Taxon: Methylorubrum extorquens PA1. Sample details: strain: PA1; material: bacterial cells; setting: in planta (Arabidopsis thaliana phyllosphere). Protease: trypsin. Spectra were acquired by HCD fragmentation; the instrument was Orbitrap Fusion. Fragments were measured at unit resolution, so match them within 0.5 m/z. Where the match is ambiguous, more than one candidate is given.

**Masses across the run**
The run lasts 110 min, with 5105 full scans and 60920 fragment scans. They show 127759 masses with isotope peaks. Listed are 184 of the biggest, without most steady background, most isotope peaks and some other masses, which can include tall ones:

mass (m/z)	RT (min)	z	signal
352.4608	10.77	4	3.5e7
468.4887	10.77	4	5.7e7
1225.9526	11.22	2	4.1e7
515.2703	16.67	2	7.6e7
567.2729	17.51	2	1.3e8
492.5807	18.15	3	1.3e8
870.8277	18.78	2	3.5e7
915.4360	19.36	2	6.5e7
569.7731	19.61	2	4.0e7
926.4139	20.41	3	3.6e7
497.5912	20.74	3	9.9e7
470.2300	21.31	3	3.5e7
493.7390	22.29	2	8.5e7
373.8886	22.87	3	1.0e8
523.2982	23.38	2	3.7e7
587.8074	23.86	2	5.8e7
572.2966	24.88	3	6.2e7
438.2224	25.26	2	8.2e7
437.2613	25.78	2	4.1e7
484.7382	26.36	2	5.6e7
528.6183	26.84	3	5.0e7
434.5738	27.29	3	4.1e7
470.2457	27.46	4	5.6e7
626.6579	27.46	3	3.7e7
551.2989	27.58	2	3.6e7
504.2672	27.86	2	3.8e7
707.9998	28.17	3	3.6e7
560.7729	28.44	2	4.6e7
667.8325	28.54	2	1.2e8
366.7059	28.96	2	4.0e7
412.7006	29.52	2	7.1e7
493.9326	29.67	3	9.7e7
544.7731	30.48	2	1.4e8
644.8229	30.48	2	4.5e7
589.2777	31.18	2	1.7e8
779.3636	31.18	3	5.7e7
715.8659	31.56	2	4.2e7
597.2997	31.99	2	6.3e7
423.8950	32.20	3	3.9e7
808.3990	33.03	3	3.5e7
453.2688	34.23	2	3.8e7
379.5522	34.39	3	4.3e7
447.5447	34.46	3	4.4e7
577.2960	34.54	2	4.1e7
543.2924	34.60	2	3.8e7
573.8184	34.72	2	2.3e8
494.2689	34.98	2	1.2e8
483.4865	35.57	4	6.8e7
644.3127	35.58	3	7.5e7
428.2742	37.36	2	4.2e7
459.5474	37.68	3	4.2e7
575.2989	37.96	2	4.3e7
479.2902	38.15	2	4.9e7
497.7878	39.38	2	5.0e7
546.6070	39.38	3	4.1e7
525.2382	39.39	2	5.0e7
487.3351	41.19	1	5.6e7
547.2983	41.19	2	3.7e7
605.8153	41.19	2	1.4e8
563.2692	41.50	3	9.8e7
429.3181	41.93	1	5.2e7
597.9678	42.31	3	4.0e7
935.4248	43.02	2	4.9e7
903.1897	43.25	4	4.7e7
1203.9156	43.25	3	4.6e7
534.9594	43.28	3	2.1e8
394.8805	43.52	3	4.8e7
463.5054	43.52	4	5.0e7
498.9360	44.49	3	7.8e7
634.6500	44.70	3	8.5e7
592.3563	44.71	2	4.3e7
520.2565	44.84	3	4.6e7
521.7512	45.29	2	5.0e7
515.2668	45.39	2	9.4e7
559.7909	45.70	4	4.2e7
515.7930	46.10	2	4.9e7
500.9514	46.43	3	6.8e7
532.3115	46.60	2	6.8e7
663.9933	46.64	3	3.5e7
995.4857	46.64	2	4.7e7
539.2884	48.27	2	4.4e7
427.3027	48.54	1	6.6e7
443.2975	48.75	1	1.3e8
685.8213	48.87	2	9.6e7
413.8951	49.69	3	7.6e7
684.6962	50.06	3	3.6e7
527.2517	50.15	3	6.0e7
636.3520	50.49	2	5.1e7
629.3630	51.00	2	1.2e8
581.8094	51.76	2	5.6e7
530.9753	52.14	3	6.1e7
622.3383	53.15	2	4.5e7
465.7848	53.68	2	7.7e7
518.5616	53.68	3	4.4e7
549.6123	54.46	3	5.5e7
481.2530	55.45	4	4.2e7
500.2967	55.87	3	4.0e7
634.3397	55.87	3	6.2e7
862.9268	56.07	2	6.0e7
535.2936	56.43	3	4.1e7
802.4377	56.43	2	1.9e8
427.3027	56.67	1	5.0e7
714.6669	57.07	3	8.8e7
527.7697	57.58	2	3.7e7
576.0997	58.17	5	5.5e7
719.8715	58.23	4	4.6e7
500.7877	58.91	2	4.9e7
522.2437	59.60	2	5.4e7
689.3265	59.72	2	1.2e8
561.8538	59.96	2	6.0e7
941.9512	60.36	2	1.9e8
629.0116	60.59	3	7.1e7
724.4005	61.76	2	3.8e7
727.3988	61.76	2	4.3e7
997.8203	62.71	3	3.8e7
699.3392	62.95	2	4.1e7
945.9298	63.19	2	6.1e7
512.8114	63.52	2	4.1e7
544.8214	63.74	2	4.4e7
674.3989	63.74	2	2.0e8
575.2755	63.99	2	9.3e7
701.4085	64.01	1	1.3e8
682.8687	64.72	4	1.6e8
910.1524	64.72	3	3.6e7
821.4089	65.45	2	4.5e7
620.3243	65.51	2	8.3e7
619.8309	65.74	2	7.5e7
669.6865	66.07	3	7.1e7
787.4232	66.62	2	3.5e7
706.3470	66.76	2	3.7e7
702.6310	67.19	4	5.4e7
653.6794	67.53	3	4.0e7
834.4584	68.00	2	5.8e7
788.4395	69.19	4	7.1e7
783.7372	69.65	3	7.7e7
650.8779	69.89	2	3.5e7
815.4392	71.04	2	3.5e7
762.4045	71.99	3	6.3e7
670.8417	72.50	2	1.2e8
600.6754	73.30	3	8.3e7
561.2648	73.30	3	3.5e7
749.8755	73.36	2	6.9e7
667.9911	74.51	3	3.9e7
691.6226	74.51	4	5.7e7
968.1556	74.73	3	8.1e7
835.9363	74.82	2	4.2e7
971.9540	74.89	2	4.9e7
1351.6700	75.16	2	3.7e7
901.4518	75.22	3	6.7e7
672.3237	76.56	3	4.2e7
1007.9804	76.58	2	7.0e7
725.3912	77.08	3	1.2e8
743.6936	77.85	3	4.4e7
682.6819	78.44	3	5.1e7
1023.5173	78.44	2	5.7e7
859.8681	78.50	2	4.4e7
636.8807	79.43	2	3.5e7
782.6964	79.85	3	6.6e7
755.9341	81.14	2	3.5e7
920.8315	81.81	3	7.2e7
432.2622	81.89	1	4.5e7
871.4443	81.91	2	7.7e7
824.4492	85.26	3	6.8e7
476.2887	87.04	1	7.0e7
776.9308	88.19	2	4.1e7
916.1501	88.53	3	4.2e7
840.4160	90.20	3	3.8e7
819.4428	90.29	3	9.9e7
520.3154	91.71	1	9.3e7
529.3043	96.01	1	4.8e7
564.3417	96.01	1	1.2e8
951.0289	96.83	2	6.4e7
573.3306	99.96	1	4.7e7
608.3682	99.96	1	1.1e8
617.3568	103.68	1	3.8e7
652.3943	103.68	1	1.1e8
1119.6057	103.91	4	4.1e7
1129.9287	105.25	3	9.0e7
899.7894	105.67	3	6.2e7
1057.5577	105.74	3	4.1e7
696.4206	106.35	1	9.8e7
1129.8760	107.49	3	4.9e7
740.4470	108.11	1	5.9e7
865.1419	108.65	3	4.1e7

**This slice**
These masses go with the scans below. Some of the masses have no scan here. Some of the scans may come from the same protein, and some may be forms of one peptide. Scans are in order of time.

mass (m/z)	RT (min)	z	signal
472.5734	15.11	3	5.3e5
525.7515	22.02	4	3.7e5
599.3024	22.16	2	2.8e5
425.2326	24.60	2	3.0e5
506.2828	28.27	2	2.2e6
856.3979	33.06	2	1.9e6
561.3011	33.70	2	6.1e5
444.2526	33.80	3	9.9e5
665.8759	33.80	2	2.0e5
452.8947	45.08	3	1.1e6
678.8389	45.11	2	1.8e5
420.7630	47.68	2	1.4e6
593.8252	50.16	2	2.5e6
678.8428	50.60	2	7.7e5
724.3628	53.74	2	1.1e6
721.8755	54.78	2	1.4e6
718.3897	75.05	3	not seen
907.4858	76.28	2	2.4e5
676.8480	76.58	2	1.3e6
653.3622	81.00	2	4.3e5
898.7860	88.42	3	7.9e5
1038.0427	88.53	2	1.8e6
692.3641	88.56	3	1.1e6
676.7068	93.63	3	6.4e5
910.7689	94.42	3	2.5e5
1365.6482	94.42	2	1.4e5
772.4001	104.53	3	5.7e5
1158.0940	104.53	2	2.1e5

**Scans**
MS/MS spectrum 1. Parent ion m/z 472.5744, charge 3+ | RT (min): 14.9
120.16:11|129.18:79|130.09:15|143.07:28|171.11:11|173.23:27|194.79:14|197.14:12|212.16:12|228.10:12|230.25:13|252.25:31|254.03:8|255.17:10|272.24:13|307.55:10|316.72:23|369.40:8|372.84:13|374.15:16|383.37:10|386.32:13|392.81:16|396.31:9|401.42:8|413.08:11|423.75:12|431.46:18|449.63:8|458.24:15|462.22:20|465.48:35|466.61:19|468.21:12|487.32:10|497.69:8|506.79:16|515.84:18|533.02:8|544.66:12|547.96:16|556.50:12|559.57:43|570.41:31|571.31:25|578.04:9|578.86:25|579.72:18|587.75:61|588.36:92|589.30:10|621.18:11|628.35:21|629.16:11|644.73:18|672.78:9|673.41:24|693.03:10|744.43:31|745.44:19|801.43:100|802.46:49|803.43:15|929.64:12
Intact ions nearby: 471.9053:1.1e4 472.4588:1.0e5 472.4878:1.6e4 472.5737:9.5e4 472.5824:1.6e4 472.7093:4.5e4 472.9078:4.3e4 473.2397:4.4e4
Best match: AGLGSTKGPC[Carbamidomethyl]TNPR
Probability correct: 99%
Other candidates: none close
Source protein: Alpha/beta hydrolase domain-containing protein (BK022_10605, A0A1S1P5Z6, Methylorubrum extorquens)
Identified fragments: 801.43 = y7, 129.18 = b2, 587.75 = y11²⁺, 802.46 = y7+i, 559.57 = y10²⁺, 465.48 = y8²⁺ or b10²⁺, 744.43 = y6, 745.44 = y6+i, 644.73 = y12²⁺, 515.84 = y9²⁺ or b11²⁺, 386.32 = y3 or b5, 372.84 = y6²⁺, 272.24 = y2, 929.64 = y8 or b10, 255.17 = y2-NH3, 487.32 = y4 or b6, 401.42 = y7²⁺, 254.03 = y2-H2O

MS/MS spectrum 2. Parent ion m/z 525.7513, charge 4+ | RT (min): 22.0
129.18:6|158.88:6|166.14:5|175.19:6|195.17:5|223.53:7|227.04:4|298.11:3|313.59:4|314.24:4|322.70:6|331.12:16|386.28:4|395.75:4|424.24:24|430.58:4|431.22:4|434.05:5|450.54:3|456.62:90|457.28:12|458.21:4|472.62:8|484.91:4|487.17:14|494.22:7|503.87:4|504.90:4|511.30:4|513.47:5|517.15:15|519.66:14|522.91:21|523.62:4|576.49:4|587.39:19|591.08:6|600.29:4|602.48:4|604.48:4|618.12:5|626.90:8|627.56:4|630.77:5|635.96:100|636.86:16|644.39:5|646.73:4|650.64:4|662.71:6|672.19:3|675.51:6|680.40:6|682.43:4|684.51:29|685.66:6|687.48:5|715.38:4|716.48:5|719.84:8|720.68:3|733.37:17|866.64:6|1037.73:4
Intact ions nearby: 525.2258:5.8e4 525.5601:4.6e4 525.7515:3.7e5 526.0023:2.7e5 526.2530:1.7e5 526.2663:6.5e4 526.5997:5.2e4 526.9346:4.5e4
Best match: SKDETTAPPEAPVSEDDRR
Probability correct: 99%
Other candidates: none close
Source protein: Nuclease (KEC54_09025, A0AAX3WJB1, Methylorubrum extorquens)
Identified fragments: 635.96 = y11²⁺, 456.62 = y12³⁺, 684.51 = y12²⁺, 424.24 = y11³⁺, 522.91 = y9²⁺, 587.39 = y10²⁺, 733.37 = b7, 331.12 = y2 or b3, 487.17 = y8²⁺, 519.66 = b10-H2O²⁺, 719.84 = y13²⁺, 626.90 = y11-H2O²⁺, 175.19 = y1, 715.38 = b7-H2O

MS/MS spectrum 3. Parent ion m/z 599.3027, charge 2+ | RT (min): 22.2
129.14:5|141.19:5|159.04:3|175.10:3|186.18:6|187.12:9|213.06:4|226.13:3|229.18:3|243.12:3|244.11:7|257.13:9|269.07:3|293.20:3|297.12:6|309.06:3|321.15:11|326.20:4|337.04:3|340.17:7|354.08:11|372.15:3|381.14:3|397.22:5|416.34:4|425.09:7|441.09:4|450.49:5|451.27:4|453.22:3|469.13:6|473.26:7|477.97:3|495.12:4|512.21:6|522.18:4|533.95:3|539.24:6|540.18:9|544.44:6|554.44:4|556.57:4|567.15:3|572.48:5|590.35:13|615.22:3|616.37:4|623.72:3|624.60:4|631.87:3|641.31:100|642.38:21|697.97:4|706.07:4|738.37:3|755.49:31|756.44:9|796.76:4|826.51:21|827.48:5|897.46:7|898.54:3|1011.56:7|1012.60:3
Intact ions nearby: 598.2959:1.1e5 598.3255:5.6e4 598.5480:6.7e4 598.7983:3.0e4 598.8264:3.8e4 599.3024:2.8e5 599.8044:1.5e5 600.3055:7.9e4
Best match: GEGGAANPAGGAIR
Probability correct: 99%
Other candidates: none close
Source protein: Alpha/beta hydrolase domain-containing protein (BK022_10605, A0A1S1P5Z6, Methylorubrum extorquens)
Identified fragments: 641.31 = y7, 755.49 = y8, 826.51 = y9, 642.38 = y7+i, 590.35 = precursor-H2O²⁺, 354.08 = b5-H2O, 321.15 = y7²⁺, 540.18 = b7-NH3, 756.44 = y8+i, 187.12 = b2, 473.26 = y5, 244.11 = b3, 1011.56 = y12, 897.46 = y10, 544.44 = y6, 539.24 = b7-H2O, 827.48 = y9+i, 416.34 = y4, 159.04 = a2, 372.15 = b5, 175.10 = y1, 898.54 = y10+i, 1012.60 = y12+i, 738.37 = y8-NH3, 226.13 = b3-H2O

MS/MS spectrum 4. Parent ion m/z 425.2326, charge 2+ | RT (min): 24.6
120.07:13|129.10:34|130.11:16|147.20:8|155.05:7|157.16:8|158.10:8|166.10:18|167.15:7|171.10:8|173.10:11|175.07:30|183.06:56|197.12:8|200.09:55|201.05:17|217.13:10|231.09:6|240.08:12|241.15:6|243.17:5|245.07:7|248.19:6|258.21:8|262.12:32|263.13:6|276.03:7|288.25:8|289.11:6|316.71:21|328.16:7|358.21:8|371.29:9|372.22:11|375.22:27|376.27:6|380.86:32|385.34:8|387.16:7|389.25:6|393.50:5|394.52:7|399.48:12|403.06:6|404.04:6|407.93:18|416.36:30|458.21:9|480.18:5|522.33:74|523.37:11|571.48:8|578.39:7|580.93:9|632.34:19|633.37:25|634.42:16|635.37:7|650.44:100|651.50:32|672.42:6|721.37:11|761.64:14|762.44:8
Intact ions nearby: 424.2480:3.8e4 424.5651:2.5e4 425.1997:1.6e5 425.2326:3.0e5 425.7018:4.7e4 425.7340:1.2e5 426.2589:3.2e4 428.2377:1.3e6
Best match: AQQFLSR
Probability correct: 98%
Other candidates: none close
Source protein: Glutamate and aspartate transporter subunit ATP-binding component of ABC superfamily (gltL, A0A2N9ALT5, Methylorubrum extorquens)
Identified fragments: 650.44 = y5, 522.33 = y4, 183.06 = b2-NH3, 200.09 = b2, 651.50 = y5+i, 262.12 = y2, 175.07 = y1, 416.36 = precursor-H2O²⁺, 375.22 = y3, 633.37 = y5-NH3, 632.34 = y5-H2O, 120.07 = imm F, 523.37 = y4+i, 458.21 = b4-NH3, 157.16 = y1-H2O, 358.21 = y3-NH3, 328.16 = b3, 245.07 = y2-NH3, 376.27 = y3+i

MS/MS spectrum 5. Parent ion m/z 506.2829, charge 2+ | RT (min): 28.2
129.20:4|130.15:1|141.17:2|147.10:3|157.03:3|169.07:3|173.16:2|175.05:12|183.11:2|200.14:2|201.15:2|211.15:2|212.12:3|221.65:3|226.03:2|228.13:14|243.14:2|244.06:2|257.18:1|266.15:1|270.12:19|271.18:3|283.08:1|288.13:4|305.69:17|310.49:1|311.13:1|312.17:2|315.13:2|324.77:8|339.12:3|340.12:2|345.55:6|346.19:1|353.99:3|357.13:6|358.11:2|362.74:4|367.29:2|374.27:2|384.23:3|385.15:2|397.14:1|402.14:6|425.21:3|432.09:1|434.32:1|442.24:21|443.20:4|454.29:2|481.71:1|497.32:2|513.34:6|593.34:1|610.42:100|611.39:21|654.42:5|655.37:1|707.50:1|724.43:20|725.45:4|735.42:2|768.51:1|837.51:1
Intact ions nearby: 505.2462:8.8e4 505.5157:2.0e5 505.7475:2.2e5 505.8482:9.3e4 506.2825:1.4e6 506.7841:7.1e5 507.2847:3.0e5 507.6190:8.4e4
Best match: SSLNPAPAVR
Probability correct: 99%
Other candidates: none close
Source protein: Alpha/beta hydrolase domain-containing protein (BK022_10605, A0A1S1P5Z6, Methylorubrum extorquens)
Identified fragments: 610.42 = y6, 442.24 = y4, 611.39 = y6+i, 724.43 = y7, 270.12 = b3-H2O, 305.69 = y6²⁺, 175.05 = y1 or b2, 402.14 = b4, 513.34 = y5, 725.45 = y7+i, 362.74 = y7²⁺, 443.20 = y4+i, 288.13 = b3, 147.10 = a2, 384.23 = b4-H2O, 425.21 = y4-NH3

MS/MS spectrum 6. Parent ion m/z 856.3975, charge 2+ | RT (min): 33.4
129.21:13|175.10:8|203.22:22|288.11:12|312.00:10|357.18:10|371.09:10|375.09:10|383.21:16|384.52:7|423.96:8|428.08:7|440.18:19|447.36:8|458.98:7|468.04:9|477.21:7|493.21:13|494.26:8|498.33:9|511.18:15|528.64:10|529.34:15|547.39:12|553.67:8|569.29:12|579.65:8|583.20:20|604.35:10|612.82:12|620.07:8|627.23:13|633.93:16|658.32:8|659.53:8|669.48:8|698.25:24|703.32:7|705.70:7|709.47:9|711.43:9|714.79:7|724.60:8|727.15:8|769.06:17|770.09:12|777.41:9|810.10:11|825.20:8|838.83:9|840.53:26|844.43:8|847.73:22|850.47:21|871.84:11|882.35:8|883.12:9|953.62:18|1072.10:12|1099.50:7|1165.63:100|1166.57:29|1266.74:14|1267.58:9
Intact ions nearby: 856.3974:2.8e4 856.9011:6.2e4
Best match: ASSEATPDLAAAEDHAR
Probability correct: 99%
Other candidates: none close
Source protein: Nuclease (KEC54_09025, A0AAX3WJB1, Methylorubrum extorquens)
Identified fragments: 1165.63 = y11, 1166.57 = y11+i, 840.53 = y8, 698.25 = y6, 847.73 = precursor-H2O²⁺, 953.62 = y9, 633.93 = y12²⁺, 383.21 = y3, 529.34 = b6-H2O, 1266.74 = y12, 627.23 = y5, 547.39 = b6, 375.09 = b4, 357.18 = b4-H2O, 1267.58 = y12+i, 777.41 = y15²⁺, 498.33 = y4, 844.43 = a9, 669.48 = y13²⁺, 175.10 = y1, 477.21 = y9²⁺, 428.08 = b5-H2O

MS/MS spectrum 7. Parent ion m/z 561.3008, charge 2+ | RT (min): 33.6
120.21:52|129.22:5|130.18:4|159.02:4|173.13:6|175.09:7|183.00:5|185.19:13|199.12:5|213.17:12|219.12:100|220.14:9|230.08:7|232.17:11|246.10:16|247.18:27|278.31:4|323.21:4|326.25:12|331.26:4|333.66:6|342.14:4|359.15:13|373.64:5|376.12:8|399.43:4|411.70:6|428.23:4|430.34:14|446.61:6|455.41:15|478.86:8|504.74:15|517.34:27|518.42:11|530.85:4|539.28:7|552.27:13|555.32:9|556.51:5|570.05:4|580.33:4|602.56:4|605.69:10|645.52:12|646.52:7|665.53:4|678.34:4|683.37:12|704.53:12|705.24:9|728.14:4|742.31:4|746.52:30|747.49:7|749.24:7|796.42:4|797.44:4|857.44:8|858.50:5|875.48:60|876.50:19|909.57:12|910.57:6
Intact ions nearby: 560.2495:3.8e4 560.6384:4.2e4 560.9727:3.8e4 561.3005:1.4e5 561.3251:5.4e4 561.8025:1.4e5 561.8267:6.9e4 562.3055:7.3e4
Best match: FVETQSALAR
Probability correct: 99%
Other candidates: none close
Source protein: Nuclease (KEC54_09025, A0AAX3WJB1, Methylorubrum extorquens)
Identified fragments: 219.12 = a2, 875.48 = y8, 746.52 = y7, 247.18 = b2, 517.34 = y5, 876.50 = b8, 246.10 = y2, 430.34 = y4, 552.27 = precursor-H2O²⁺, 359.15 = y3, 645.52 = y6, 518.42 = y5+i, 857.44 = y8-H2O, 376.12 = b3, 175.09 = y1, 747.49 = y7+i, 323.21 = y6²⁺

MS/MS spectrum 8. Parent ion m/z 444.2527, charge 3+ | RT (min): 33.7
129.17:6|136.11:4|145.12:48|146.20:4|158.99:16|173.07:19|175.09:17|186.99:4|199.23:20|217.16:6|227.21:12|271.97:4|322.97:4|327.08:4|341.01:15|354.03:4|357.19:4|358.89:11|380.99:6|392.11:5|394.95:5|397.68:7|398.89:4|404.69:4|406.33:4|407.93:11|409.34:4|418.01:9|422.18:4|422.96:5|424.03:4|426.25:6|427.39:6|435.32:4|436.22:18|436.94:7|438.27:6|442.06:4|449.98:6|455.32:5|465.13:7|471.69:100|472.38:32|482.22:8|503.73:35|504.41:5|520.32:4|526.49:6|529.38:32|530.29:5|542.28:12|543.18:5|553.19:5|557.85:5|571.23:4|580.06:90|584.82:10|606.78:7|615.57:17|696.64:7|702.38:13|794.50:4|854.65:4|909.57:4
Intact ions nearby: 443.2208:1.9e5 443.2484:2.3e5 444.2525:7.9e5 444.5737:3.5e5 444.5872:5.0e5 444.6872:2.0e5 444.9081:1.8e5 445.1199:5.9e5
Best match: TATDAGTGLVLRR
Probability correct: 99%
Other candidates: none close
Source protein: Alpha/beta hydrolase domain-containing protein (BK022_10605, A0A1S1P5Z6, Methylorubrum extorquens)
Identified fragments: 471.69 = y9²⁺, 580.06 = y11²⁺, 145.12 = a2, 529.38 = y10²⁺, 173.07 = b2, 436.22 = y8²⁺, 615.57 = y12²⁺, 175.09 = y1, 407.93 = y7²⁺

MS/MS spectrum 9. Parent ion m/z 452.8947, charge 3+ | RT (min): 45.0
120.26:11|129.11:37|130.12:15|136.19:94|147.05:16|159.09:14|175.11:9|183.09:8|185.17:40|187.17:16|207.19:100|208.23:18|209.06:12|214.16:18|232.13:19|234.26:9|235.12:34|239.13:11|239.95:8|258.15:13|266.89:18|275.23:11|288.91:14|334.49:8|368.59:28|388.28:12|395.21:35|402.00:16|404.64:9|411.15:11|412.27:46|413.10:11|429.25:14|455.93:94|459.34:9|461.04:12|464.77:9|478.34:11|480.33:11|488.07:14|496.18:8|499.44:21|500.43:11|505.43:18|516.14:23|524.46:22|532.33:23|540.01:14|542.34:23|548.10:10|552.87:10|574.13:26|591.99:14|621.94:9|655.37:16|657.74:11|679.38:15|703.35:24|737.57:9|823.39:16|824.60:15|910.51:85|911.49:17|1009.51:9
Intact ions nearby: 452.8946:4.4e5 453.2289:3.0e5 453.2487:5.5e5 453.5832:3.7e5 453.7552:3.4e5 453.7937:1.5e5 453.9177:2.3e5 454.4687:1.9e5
Best match: AYLVSSGFHYGR
Probability correct: 99%
Other candidates: none close
Source protein: Alpha/beta hydrolase domain-containing protein (BK022_10605, A0A1S1P5Z6, Methylorubrum extorquens)
Identified fragments: 207.19 = a2, 455.93 = y8²⁺, 136.19 = imm Y, 910.51 = y8, 412.27 = y7²⁺, 395.21 = y3, 235.12 = b2, 368.59 = y6²⁺, 532.33 = y4, 232.13 = y2, 266.89 = y4²⁺, 505.43 = y9²⁺, 214.16 = y2-H2O, 911.49 = y8+i, 823.39 = y7, 679.38 = y5, 591.99 = b11²⁺, 429.25 = b4-H2O or y11³⁺, 175.11 = y1, 1009.51 = y9, 496.18 = y9-H2O²⁺

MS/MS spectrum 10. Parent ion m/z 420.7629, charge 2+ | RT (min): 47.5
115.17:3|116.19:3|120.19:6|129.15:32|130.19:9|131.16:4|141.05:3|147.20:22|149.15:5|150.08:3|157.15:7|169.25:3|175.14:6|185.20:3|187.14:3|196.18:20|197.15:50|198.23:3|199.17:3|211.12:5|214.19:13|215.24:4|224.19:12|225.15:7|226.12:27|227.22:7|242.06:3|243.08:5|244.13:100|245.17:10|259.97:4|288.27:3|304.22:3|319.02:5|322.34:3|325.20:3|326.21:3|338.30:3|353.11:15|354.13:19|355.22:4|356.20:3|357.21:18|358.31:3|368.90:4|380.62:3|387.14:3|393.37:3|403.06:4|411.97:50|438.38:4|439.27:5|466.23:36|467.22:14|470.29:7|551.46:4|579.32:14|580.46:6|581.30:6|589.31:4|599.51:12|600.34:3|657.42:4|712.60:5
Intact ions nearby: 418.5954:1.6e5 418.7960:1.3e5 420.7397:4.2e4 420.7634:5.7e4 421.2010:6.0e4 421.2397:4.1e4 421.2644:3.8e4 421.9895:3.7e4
Best match: QIELLPK
Probability correct: 99%
Other candidates: none close
Source protein: Alpha/beta hydrolase domain-containing protein (BK022_10605, A0A1S1P5Z6, Methylorubrum extorquens)
Identified fragments: 244.13 = y2, 411.97 = precursor-H2O²⁺, 466.23 = b4-H2O, 129.15 = y1-H2O, 226.12 = y2-H2O, 147.20 = y1, 354.13 = b3-NH3, 357.21 = y3, 353.11 = b3-H2O, 579.32 = b5-H2O, 214.19 = a2, 224.19 = b2-H2O, 599.51 = y5, 470.29 = y4, 581.30 = y5-H2O, 580.46 = b5-H2O+i, 355.22 = b3-NH3+i, 600.34 = y5+i, 242.06 = b2, 358.31 = y3+i

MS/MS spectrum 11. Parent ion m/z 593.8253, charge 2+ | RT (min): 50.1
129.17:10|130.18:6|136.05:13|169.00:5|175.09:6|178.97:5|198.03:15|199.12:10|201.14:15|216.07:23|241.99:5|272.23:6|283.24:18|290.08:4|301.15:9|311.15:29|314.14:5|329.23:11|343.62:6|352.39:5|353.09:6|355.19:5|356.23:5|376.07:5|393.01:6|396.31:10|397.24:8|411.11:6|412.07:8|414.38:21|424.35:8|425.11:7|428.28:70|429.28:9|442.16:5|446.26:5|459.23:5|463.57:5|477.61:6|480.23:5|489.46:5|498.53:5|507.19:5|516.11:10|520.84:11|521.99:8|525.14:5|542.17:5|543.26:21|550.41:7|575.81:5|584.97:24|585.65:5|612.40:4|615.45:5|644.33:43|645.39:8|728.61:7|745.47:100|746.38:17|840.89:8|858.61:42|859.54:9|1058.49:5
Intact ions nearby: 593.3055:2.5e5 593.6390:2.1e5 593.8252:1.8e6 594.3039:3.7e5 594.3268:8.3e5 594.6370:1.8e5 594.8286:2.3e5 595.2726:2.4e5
Best match: GASLLTTDPVGR
Probability correct: 99%
Other candidates: none close
Source protein: Alpha/beta hydrolase domain-containing protein (BK022_10605, A0A1S1P5Z6, Methylorubrum extorquens)
Identified fragments: 745.47 = y7, 428.28 = y4, 644.33 = y6, 858.61 = y8, 311.15 = b4-H2O, 584.97 = precursor-H2O²⁺, 216.07 = b3, 543.26 = y5, 414.38 = a5, 746.38 = y7+i, 198.03 = b3-H2O, 520.84 = y10-H2O²⁺, 329.23 = b4, 129.17 = b2, 301.15 = a4, 859.54 = y8+i, 429.28 = y4+i, 645.39 = y6+i, 424.35 = b5-H2O, 175.09 = y1, 442.16 = b5

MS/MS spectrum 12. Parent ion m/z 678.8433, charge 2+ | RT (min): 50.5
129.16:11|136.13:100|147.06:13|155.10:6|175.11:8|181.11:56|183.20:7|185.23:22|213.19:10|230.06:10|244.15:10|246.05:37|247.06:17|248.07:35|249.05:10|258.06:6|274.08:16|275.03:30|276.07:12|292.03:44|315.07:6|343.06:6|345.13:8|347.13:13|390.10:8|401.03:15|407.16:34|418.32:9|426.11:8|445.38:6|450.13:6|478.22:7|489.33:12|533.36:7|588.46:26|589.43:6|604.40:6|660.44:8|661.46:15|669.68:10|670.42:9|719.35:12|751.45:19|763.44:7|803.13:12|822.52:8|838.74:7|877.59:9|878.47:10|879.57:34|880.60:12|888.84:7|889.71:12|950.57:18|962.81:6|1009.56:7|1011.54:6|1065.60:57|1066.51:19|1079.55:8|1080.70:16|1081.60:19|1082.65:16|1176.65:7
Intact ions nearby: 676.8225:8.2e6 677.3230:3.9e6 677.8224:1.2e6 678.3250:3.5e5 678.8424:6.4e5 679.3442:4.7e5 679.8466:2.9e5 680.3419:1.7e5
Best match: YQDAGAYVAAVTK
Probability correct: 99%
Other candidates: none close
Source protein: a variant or close relative of Alpha/beta hydrolase domain-containing protein (BK022_10605, A0A1S1P5Z6, Methylorubrum extorquens)
Identified fragments: 1065.60 = y11, 292.03 = b2, 248.07 = y2, 879.57 = y9, 407.16 = b3, 275.03 = b2-NH3, 588.46 = y6, 1081.60 = a11, 751.45 = y7, 1066.51 = y11+i, 950.57 = y10, 274.08 = b2-H2O, 147.06 = y1, 347.13 = y3, 489.33 = y5, 880.60 = y9+i, 129.16 = y1-H2O, 669.68 = precursor-H2O²⁺, 418.32 = y4, 390.10 = b3-NH3, 822.52 = y8, 1176.65 = y12-NH3, 533.36 = y11²⁺, 478.22 = b4, 450.13 = a4, 589.43 = y6+i

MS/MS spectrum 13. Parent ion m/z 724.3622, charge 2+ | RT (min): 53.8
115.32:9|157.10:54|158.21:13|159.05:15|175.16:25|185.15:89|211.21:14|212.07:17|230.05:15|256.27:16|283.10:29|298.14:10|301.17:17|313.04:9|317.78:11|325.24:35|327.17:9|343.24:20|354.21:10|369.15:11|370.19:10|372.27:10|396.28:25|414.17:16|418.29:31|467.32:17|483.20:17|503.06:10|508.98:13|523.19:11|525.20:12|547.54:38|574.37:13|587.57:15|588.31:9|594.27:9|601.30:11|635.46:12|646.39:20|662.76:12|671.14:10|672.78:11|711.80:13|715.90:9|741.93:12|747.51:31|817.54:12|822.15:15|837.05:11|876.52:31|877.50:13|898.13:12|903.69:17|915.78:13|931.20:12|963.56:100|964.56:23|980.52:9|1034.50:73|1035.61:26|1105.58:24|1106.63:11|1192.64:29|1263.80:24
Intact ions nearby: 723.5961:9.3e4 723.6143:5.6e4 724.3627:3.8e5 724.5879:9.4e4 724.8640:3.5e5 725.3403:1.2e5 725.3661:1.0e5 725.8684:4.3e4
Best match: ALASAASETVEGWR
Probability correct: 99%
Other candidates: none close
Source protein: Nuclease (KEC54_09025, A0AAX3WJB1, Methylorubrum extorquens)
Identified fragments: 963.56 = y8, 185.15 = b2, 1034.50 = y9, 157.10 = a2, 325.24 = b4-H2O, 418.29 = y3, 747.51 = y6, 876.52 = y7, 1192.64 = y11, 1035.61 = y9+i, 175.16 = y1, 396.28 = b5-H2O, 1263.80 = y12, 1105.58 = y10, 964.56 = y8+i, 343.24 = b4, 646.39 = y5, 467.32 = b6-H2O, 414.17 = b5, 256.27 = b3, 159.05 = imm W, 877.50 = y7+i, 1106.63 = y10+i

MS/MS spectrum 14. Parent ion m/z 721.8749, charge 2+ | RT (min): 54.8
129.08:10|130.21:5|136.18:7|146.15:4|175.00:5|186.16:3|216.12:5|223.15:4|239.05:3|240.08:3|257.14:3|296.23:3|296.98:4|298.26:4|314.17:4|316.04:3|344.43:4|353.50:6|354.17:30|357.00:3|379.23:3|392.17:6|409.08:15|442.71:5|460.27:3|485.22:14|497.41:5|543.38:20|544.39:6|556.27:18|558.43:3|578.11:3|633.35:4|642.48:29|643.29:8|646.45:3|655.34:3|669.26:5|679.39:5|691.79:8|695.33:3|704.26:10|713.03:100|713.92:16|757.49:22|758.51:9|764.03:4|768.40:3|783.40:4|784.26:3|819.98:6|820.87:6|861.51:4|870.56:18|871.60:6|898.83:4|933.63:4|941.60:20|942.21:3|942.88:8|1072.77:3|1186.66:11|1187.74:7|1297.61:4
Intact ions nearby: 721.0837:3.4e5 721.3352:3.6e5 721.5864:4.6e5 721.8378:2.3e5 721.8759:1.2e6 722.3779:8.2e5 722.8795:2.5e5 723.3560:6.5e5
Best match: QQGGMAIDVPVATR
Probability correct: 99%
Other candidates: none close
Source protein: Alpha/beta hydrolase domain-containing protein (BK022_10605, A0A1S1P5Z6, Methylorubrum extorquens)
Identified fragments: 713.03 = precursor-H2O²⁺, 354.17 = b4-NH3, 642.48 = y6, 757.49 = y7, 941.60 = y9, 543.38 = y5, 870.56 = y8, 556.27 = b6-NH3, 485.22 = b5-NH3, 1186.66 = y12, 758.51 = y7+i, 643.29 = y6+i, 1187.74 = y12+i, 544.39 = y5+i, 871.60 = y8+i, 669.26 = b7-NH3, 1297.61 = y13-NH3, 783.40 = b8-H2O, 314.17 = b3, 257.14 = b2, 1072.77 = y10, 379.23 = y7²⁺, 296.23 = b3-H2O

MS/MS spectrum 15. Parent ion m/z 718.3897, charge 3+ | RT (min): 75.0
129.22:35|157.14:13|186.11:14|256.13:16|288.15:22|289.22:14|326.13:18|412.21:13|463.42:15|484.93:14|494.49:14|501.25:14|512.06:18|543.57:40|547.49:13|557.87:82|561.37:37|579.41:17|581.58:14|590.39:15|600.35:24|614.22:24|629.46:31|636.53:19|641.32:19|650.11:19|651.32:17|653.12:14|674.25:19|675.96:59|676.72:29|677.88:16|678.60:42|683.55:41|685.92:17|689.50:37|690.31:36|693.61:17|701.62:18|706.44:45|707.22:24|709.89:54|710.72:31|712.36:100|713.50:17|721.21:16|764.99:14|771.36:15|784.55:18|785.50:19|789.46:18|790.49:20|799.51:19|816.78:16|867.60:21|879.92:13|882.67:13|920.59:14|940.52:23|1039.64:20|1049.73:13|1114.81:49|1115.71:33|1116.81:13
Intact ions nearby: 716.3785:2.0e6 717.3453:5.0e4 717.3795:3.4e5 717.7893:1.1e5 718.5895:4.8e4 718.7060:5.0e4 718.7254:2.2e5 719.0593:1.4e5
Best match: KGGN[Deamidated]GANAIVGVPEVIDTATLR
Probability correct: 60%
Other candidates: KGGNGAN[Deamidated]AIVGVPEVIDTATLR (prob. 25%)
Source protein: Nuclease (KEC54_09025, A0AAX3WJB1, Methylorubrum extorquens)
Identified fragments (top candidate): 712.36 = precursor-H2O³⁺, 557.87 = y10²⁺, 1114.81 = y10, 561.37 = y5, 1115.71 = y10+i, 600.35 = b7, 940.52 = b11, 288.15 = y2, 1039.64 = b12, 789.46 = y7, 784.55 = b9, 186.11 = b2, 157.14 = y1-H2O

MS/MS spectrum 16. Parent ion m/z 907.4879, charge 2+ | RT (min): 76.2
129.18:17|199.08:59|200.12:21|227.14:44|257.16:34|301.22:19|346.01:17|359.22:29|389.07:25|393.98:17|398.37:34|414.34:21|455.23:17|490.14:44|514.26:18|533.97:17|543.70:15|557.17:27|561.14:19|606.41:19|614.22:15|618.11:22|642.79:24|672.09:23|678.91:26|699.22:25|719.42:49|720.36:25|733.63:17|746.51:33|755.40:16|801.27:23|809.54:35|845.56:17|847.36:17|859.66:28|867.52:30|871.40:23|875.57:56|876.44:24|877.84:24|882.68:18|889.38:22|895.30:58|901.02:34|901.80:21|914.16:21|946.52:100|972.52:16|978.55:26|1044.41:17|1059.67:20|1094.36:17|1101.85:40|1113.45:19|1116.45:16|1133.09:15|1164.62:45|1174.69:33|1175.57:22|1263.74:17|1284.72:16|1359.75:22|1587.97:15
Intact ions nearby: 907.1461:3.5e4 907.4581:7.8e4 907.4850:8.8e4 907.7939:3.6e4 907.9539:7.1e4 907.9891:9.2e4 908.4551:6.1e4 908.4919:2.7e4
Best match: ILIDGQDIAGVTQDSLR
Probability correct: 99%
Other candidates: none close
Source protein: ABC transporter ATP-binding protein (KEC54_03640, A0A2N9AY46, Methylorubrum extorquens)
Identified fragments: 946.52 = y9, 199.08 = a2, 875.57 = y8, 719.42 = y6, 227.14 = b2, 490.14 = y4, 1174.69 = y11, 978.55 = b10-H2O, 720.36 = y6+i, 876.44 = y8+i, 1359.75 = y13, 618.11 = y5, 1175.57 = y11+i, 1059.67 = y10, 455.23 = b4, 755.40 = b7, 1284.72 = y12-H2O, 1587.97 = y15

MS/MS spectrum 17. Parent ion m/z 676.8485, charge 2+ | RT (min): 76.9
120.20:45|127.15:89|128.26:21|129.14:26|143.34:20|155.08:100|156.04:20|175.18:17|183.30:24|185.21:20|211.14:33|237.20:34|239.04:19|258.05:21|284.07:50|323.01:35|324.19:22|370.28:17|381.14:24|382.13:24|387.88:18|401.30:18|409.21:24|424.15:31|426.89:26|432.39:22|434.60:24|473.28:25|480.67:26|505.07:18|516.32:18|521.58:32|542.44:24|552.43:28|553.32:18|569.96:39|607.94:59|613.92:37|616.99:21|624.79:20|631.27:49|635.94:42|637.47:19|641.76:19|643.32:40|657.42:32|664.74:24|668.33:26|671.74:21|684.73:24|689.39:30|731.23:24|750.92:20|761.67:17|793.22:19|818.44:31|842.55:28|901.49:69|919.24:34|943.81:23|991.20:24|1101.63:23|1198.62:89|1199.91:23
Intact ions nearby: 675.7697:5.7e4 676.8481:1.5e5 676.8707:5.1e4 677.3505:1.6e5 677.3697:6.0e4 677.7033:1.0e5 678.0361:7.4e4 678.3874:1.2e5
Best match: GPPEAPFYLSFK
Probability correct: 90%
Other candidates: none close
Source protein: Alpha/beta hydrolase domain-containing protein (BK022_10605, A0A1S1P5Z6, Methylorubrum extorquens)
Identified fragments: 155.08 = b2, 127.15 = a2, 1198.62 = y10, 901.49 = y7, 120.20 = imm F, 657.42 = y5, 129.14 = y1-H2O, 381.14 = b4 or y3, 1101.63 = y9

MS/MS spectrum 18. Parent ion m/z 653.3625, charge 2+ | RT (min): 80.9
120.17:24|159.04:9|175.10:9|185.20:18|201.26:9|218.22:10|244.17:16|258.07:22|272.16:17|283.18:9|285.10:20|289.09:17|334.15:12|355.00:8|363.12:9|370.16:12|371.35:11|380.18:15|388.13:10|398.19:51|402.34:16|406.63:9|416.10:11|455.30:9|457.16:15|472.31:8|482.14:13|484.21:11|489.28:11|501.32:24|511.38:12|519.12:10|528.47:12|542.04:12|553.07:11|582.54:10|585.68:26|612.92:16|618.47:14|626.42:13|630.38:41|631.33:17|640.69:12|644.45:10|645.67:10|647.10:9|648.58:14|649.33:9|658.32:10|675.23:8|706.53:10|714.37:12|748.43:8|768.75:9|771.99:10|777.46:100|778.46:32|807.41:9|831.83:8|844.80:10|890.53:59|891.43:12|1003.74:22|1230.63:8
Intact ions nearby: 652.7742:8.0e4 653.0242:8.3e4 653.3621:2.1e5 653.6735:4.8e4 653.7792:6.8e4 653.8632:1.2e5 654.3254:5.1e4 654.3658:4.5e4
Best match: GSGTLLFEVLNR
Probability correct: 99%
Other candidates: none close
Source protein: Alpha/beta hydrolase domain-containing protein (BK022_10605, A0A1S1P5Z6, Methylorubrum extorquens)
Identified fragments: 777.46 = y6, 890.53 = y7, 398.19 = b5-H2O, 630.38 = y5, 778.46 = y6+i, 120.17 = imm F, 501.32 = y4, 1003.74 = y8, 285.10 = b4-H2O, 272.16 = y2-NH3, 289.09 = y2, 631.33 = y5+i, 402.34 = y3, 891.43 = y7+i, 511.38 = b6-H2O, 553.07 = y9²⁺, 416.10 = b5, 658.32 = b7-H2O, 644.45 = precursor-H2O²⁺, 175.10 = y1

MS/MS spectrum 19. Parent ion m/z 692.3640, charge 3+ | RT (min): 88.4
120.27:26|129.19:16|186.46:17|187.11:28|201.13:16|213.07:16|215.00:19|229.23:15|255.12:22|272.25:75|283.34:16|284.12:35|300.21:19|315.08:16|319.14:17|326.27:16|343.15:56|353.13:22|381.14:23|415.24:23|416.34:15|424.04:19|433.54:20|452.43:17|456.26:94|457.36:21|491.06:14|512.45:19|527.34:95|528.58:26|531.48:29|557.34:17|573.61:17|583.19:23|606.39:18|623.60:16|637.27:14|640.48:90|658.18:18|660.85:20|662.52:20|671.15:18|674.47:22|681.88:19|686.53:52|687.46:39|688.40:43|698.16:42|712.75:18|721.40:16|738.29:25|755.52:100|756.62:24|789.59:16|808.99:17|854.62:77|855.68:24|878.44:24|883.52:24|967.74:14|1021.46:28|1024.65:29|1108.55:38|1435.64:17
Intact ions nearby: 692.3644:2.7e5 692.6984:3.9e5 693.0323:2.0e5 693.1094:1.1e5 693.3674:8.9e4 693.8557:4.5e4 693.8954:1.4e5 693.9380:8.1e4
Best match: GELDPADPANAGIVDIALAPR
Probability correct: 99%
Other candidates: none close
Source protein: Alpha/beta hydrolase domain-containing protein (BK022_10605, A0A1S1P5Z6, Methylorubrum extorquens)
Identified fragments: 755.52 = y7, 527.34 = y5, 456.26 = y4, 640.48 = y6, 854.62 = y8, 272.25 = y2, 343.15 = y3, 686.53 = precursor-H2O³⁺, 1108.55 = b12, 1024.65 = y10, 187.11 = b2, 855.68 = y8+i, 756.62 = y7+i, 415.24 = b4, 583.19 = b6, 457.36 = y4+i, 660.85 = b14²⁺, 300.21 = b3, 1435.64 = b15, 326.27 = y3-NH3, 967.74 = y9, 491.06 = b10²⁺

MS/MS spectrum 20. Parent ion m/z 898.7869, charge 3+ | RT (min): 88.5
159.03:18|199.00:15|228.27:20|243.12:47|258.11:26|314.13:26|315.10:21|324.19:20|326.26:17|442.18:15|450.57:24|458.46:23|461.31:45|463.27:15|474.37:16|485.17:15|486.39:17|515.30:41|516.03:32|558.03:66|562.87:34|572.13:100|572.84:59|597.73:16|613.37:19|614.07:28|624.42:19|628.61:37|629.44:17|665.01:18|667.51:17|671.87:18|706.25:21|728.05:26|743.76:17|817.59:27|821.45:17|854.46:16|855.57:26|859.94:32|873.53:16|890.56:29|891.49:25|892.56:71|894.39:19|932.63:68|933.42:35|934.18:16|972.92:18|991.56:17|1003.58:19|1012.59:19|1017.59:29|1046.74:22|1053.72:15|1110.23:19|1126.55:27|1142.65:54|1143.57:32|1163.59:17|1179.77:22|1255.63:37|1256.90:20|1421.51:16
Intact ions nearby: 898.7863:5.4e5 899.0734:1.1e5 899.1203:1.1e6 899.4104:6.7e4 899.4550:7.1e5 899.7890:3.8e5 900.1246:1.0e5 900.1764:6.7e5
Best match: LLRDDGFDPLLIEANTGTEYWQK
Probability correct: 99%
Other candidates: none close
Source protein: Alpha/beta hydrolase domain-containing protein (BK022_10605, A0A1S1P5Z6, Methylorubrum extorquens)
Identified fragments: 572.13 = b10²⁺, 892.56 = b16²⁺, 932.63 = b8, 1142.65 = b10, 461.31 = y3, 515.30 = b9²⁺, 1255.63 = b11, 628.61 = b11²⁺, 1143.57 = b10+i, 817.59 = b7, 1126.55 = y9, 258.11 = y2-NH3, 1012.59 = y8, 894.39 = y7-NH3, 613.37 = b5, 624.42 = y4, 159.03 = imm W, 854.46 = y6

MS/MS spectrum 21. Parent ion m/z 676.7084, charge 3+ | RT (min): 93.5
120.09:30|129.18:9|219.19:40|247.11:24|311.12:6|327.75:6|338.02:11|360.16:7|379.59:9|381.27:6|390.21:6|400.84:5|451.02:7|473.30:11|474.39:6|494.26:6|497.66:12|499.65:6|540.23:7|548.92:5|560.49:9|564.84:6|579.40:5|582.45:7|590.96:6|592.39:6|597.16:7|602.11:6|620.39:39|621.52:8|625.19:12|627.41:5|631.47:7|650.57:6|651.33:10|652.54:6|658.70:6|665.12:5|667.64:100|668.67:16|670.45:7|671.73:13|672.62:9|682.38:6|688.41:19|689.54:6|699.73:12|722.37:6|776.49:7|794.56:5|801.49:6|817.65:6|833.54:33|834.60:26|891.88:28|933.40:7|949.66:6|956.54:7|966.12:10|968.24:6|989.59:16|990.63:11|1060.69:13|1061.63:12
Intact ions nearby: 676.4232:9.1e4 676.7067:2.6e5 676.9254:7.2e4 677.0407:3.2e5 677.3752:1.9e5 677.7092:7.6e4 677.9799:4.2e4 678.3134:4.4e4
Best match: VFDGVLSHIAGVGGVFLNAR
Probability correct: 99%
Other candidates: none close
Source protein: Alpha/beta hydrolase domain-containing protein (BK022_10605, A0A1S1P5Z6, Methylorubrum extorquens)
Identified fragments: 219.19 = a2, 620.39 = y5, 833.54 = y8, 120.09 = imm F, 891.88 = b18²⁺ or y18²⁺, 247.11 = b2, 989.59 = y10, 1060.69 = y11, 699.73 = y14²⁺, 473.30 = y4, 990.63 = y10+i, 621.52 = y5+i, 631.47 = b6, 776.49 = y7, 548.92 = b11²⁺

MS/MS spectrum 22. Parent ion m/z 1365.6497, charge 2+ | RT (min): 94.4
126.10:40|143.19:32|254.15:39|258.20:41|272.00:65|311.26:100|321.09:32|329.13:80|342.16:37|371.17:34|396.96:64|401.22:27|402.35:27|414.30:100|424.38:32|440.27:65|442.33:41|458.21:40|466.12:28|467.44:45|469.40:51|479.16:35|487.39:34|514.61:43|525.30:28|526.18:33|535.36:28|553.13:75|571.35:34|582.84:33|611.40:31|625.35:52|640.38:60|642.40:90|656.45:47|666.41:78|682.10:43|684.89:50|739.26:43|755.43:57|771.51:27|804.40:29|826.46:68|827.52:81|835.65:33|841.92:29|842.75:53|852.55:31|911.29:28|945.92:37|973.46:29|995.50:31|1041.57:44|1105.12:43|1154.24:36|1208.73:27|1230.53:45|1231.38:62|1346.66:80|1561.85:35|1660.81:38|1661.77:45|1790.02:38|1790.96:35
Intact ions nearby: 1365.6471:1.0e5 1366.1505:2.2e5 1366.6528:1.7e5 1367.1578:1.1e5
Best match: GITGIEIASVEPFADGAEFGSAGSYER
Probability correct: 99%
Other candidates: none close
Source protein: Alpha/beta hydrolase domain-containing protein (BK022_10605, A0A1S1P5Z6, Methylorubrum extorquens)
Identified fragments: 311.26 = b4-H2O, 329.13 = b4, 666.41 = b7-H2O, 826.46 = y8, 272.00 = b3, 755.43 = b8, 467.44 = y3, 1230.53 = y12, 1661.77 = y16+i, 682.10 = y6, 442.33 = b5, 254.15 = b3-H2O, 1790.02 = y17, 1660.81 = y16, 1790.96 = y17+i, 571.35 = b6, 143.19 = a2, 611.40 = y5, 973.46 = y9

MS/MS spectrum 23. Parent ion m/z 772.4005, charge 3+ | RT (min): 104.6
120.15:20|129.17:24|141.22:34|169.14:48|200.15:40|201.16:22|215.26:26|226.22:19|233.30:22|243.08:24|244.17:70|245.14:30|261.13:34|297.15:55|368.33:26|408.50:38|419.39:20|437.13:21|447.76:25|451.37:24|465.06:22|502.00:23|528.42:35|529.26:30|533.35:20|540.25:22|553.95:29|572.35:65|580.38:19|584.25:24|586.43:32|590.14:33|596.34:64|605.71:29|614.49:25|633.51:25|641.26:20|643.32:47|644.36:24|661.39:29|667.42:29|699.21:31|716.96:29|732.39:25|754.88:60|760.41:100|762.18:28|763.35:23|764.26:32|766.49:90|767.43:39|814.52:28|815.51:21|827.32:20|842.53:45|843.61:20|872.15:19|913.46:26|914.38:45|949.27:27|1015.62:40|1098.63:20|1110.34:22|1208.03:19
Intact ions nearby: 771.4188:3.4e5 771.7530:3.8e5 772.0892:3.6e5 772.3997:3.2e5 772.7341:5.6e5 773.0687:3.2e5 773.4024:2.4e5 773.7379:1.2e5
Best match: FLFNWVLDAPAQAAQAVNDPK
Probability correct: 99%
Other candidates: none close
Source protein: Alpha/beta hydrolase domain-containing protein (BK022_10605, A0A1S1P5Z6, Methylorubrum extorquens)
Identified fragments: 766.49 = precursor-H2O³⁺, 244.17 = y2, 572.35 = y5, 754.88 = y15²⁺, 643.32 = y6, 842.53 = y8, 261.13 = b2, 605.71 = y12²⁺, 553.95 = b9²⁺, 913.46 = y9, 243.08 = b2-H2O, 644.36 = y6+i, 129.17 = y1-H2O, 843.61 = y8+i, 641.26 = y13²⁺, 120.15 = imm F, 226.22 = y2-H2O

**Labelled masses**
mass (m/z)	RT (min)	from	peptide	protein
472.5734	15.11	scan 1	AGLGSTKGPC[Carbamidomethyl]TNPR	Alpha/beta hydrolase domain-containing protein (A0A1S1P5Z6)
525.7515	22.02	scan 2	SKDETTAPPEAPVSEDDRR	Nuclease (A0AAX3WJB1)
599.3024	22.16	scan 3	GEGGAANPAGGAIR	Alpha/beta hydrolase domain-containing protein (A0A1S1P5Z6)
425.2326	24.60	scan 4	AQQFLSR	gltL
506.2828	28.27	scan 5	SSLNPAPAVR	Alpha/beta hydrolase domain-containing protein (A0A1S1P5Z6)
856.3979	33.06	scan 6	ASSEATPDLAAAEDHAR	Nuclease (A0AAX3WJB1)
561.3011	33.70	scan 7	FVETQSALAR	Nuclease (A0AAX3WJB1)
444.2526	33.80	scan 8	TATDAGTGLVLRR	Alpha/beta hydrolase domain-containing protein (A0A1S1P5Z6)
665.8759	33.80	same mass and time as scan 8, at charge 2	TATDAGTGLVLRR	Alpha/beta hydrolase domain-containing protein (A0A1S1P5Z6)
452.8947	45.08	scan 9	AYLVSSGFHYGR	Alpha/beta hydrolase domain-containing protein (A0A1S1P5Z6)
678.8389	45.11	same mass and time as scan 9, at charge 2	AYLVSSGFHYGR	Alpha/beta hydrolase domain-containing protein (A0A1S1P5Z6)
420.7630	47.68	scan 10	QIELLPK	Alpha/beta hydrolase domain-containing protein (A0A1S1P5Z6)
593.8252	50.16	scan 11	GASLLTTDPVGR	Alpha/beta hydrolase domain-containing protein (A0A1S1P5Z6)
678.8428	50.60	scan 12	YQDAGAYVAAVTK	a variant or close relative of Alpha/beta hydrolase domain-containing protein (A0A1S1P5Z6)
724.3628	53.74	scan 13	ALASAASETVEGWR	Nuclease (A0AAX3WJB1)
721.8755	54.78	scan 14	QQGGMAIDVPVATR	Alpha/beta hydrolase domain-containing protein (A0A1S1P5Z6)
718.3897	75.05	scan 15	KGGN[Deamidated]GANAIVGVPEVIDTATLR (site uncertain)	Nuclease (A0AAX3WJB1)
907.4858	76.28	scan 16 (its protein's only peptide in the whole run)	ILIDGQDIAGVTQDSLR	ABC transporter ATP-binding protein (A0A2N9AY46) (rests on one peptide)
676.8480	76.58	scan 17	GPPEAPFYLSFK	Alpha/beta hydrolase domain-containing protein (A0A1S1P5Z6)
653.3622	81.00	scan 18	GSGTLLFEVLNR	Alpha/beta hydrolase domain-containing protein (A0A1S1P5Z6)
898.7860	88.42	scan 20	LLRDDGFDPLLIEANTGTEYWQK	Alpha/beta hydrolase domain-containing protein (A0A1S1P5Z6)
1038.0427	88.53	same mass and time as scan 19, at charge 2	GELDPADPANAGIVDIALAPR	Alpha/beta hydrolase domain-containing protein (A0A1S1P5Z6)
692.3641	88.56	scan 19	GELDPADPANAGIVDIALAPR	Alpha/beta hydrolase domain-containing protein (A0A1S1P5Z6)
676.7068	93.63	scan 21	VFDGVLSHIAGVGGVFLNAR	Alpha/beta hydrolase domain-containing protein (A0A1S1P5Z6)
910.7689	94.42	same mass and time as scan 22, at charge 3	GITGIEIASVEPFADGAEFGSAGSYER	Alpha/beta hydrolase domain-containing protein (A0A1S1P5Z6)
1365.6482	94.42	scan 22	GITGIEIASVEPFADGAEFGSAGSYER	Alpha/beta hydrolase domain-containing protein (A0A1S1P5Z6)
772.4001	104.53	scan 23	FLFNWVLDAPAQAAQAVNDPK	Alpha/beta hydrolase domain-containing protein (A0A1S1P5Z6)
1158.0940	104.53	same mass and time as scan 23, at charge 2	FLFNWVLDAPAQAAQAVNDPK	Alpha/beta hydrolase domain-containing protein (A0A1S1P5Z6)

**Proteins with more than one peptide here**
- Scans 1, 3, 5, 8, 9, 10, 11, 12, 14, 17, 18, 19, 20, 21, 22 and 23: 16 peptides of Alpha/beta hydrolase domain-containing protein (BK022_10605, A0A1S1P5Z6, Methylorubrum extorquens) or of its close relatives.
- Scans 2, 6, 7, 13 and 15: 5 peptides of Nuclease (KEC54_09025, A0AAX3WJB1, Methylorubrum extorquens). These scans cover residues 11-29, 132-141, 153-166, 327-348 and 411-427 of its 436 residues.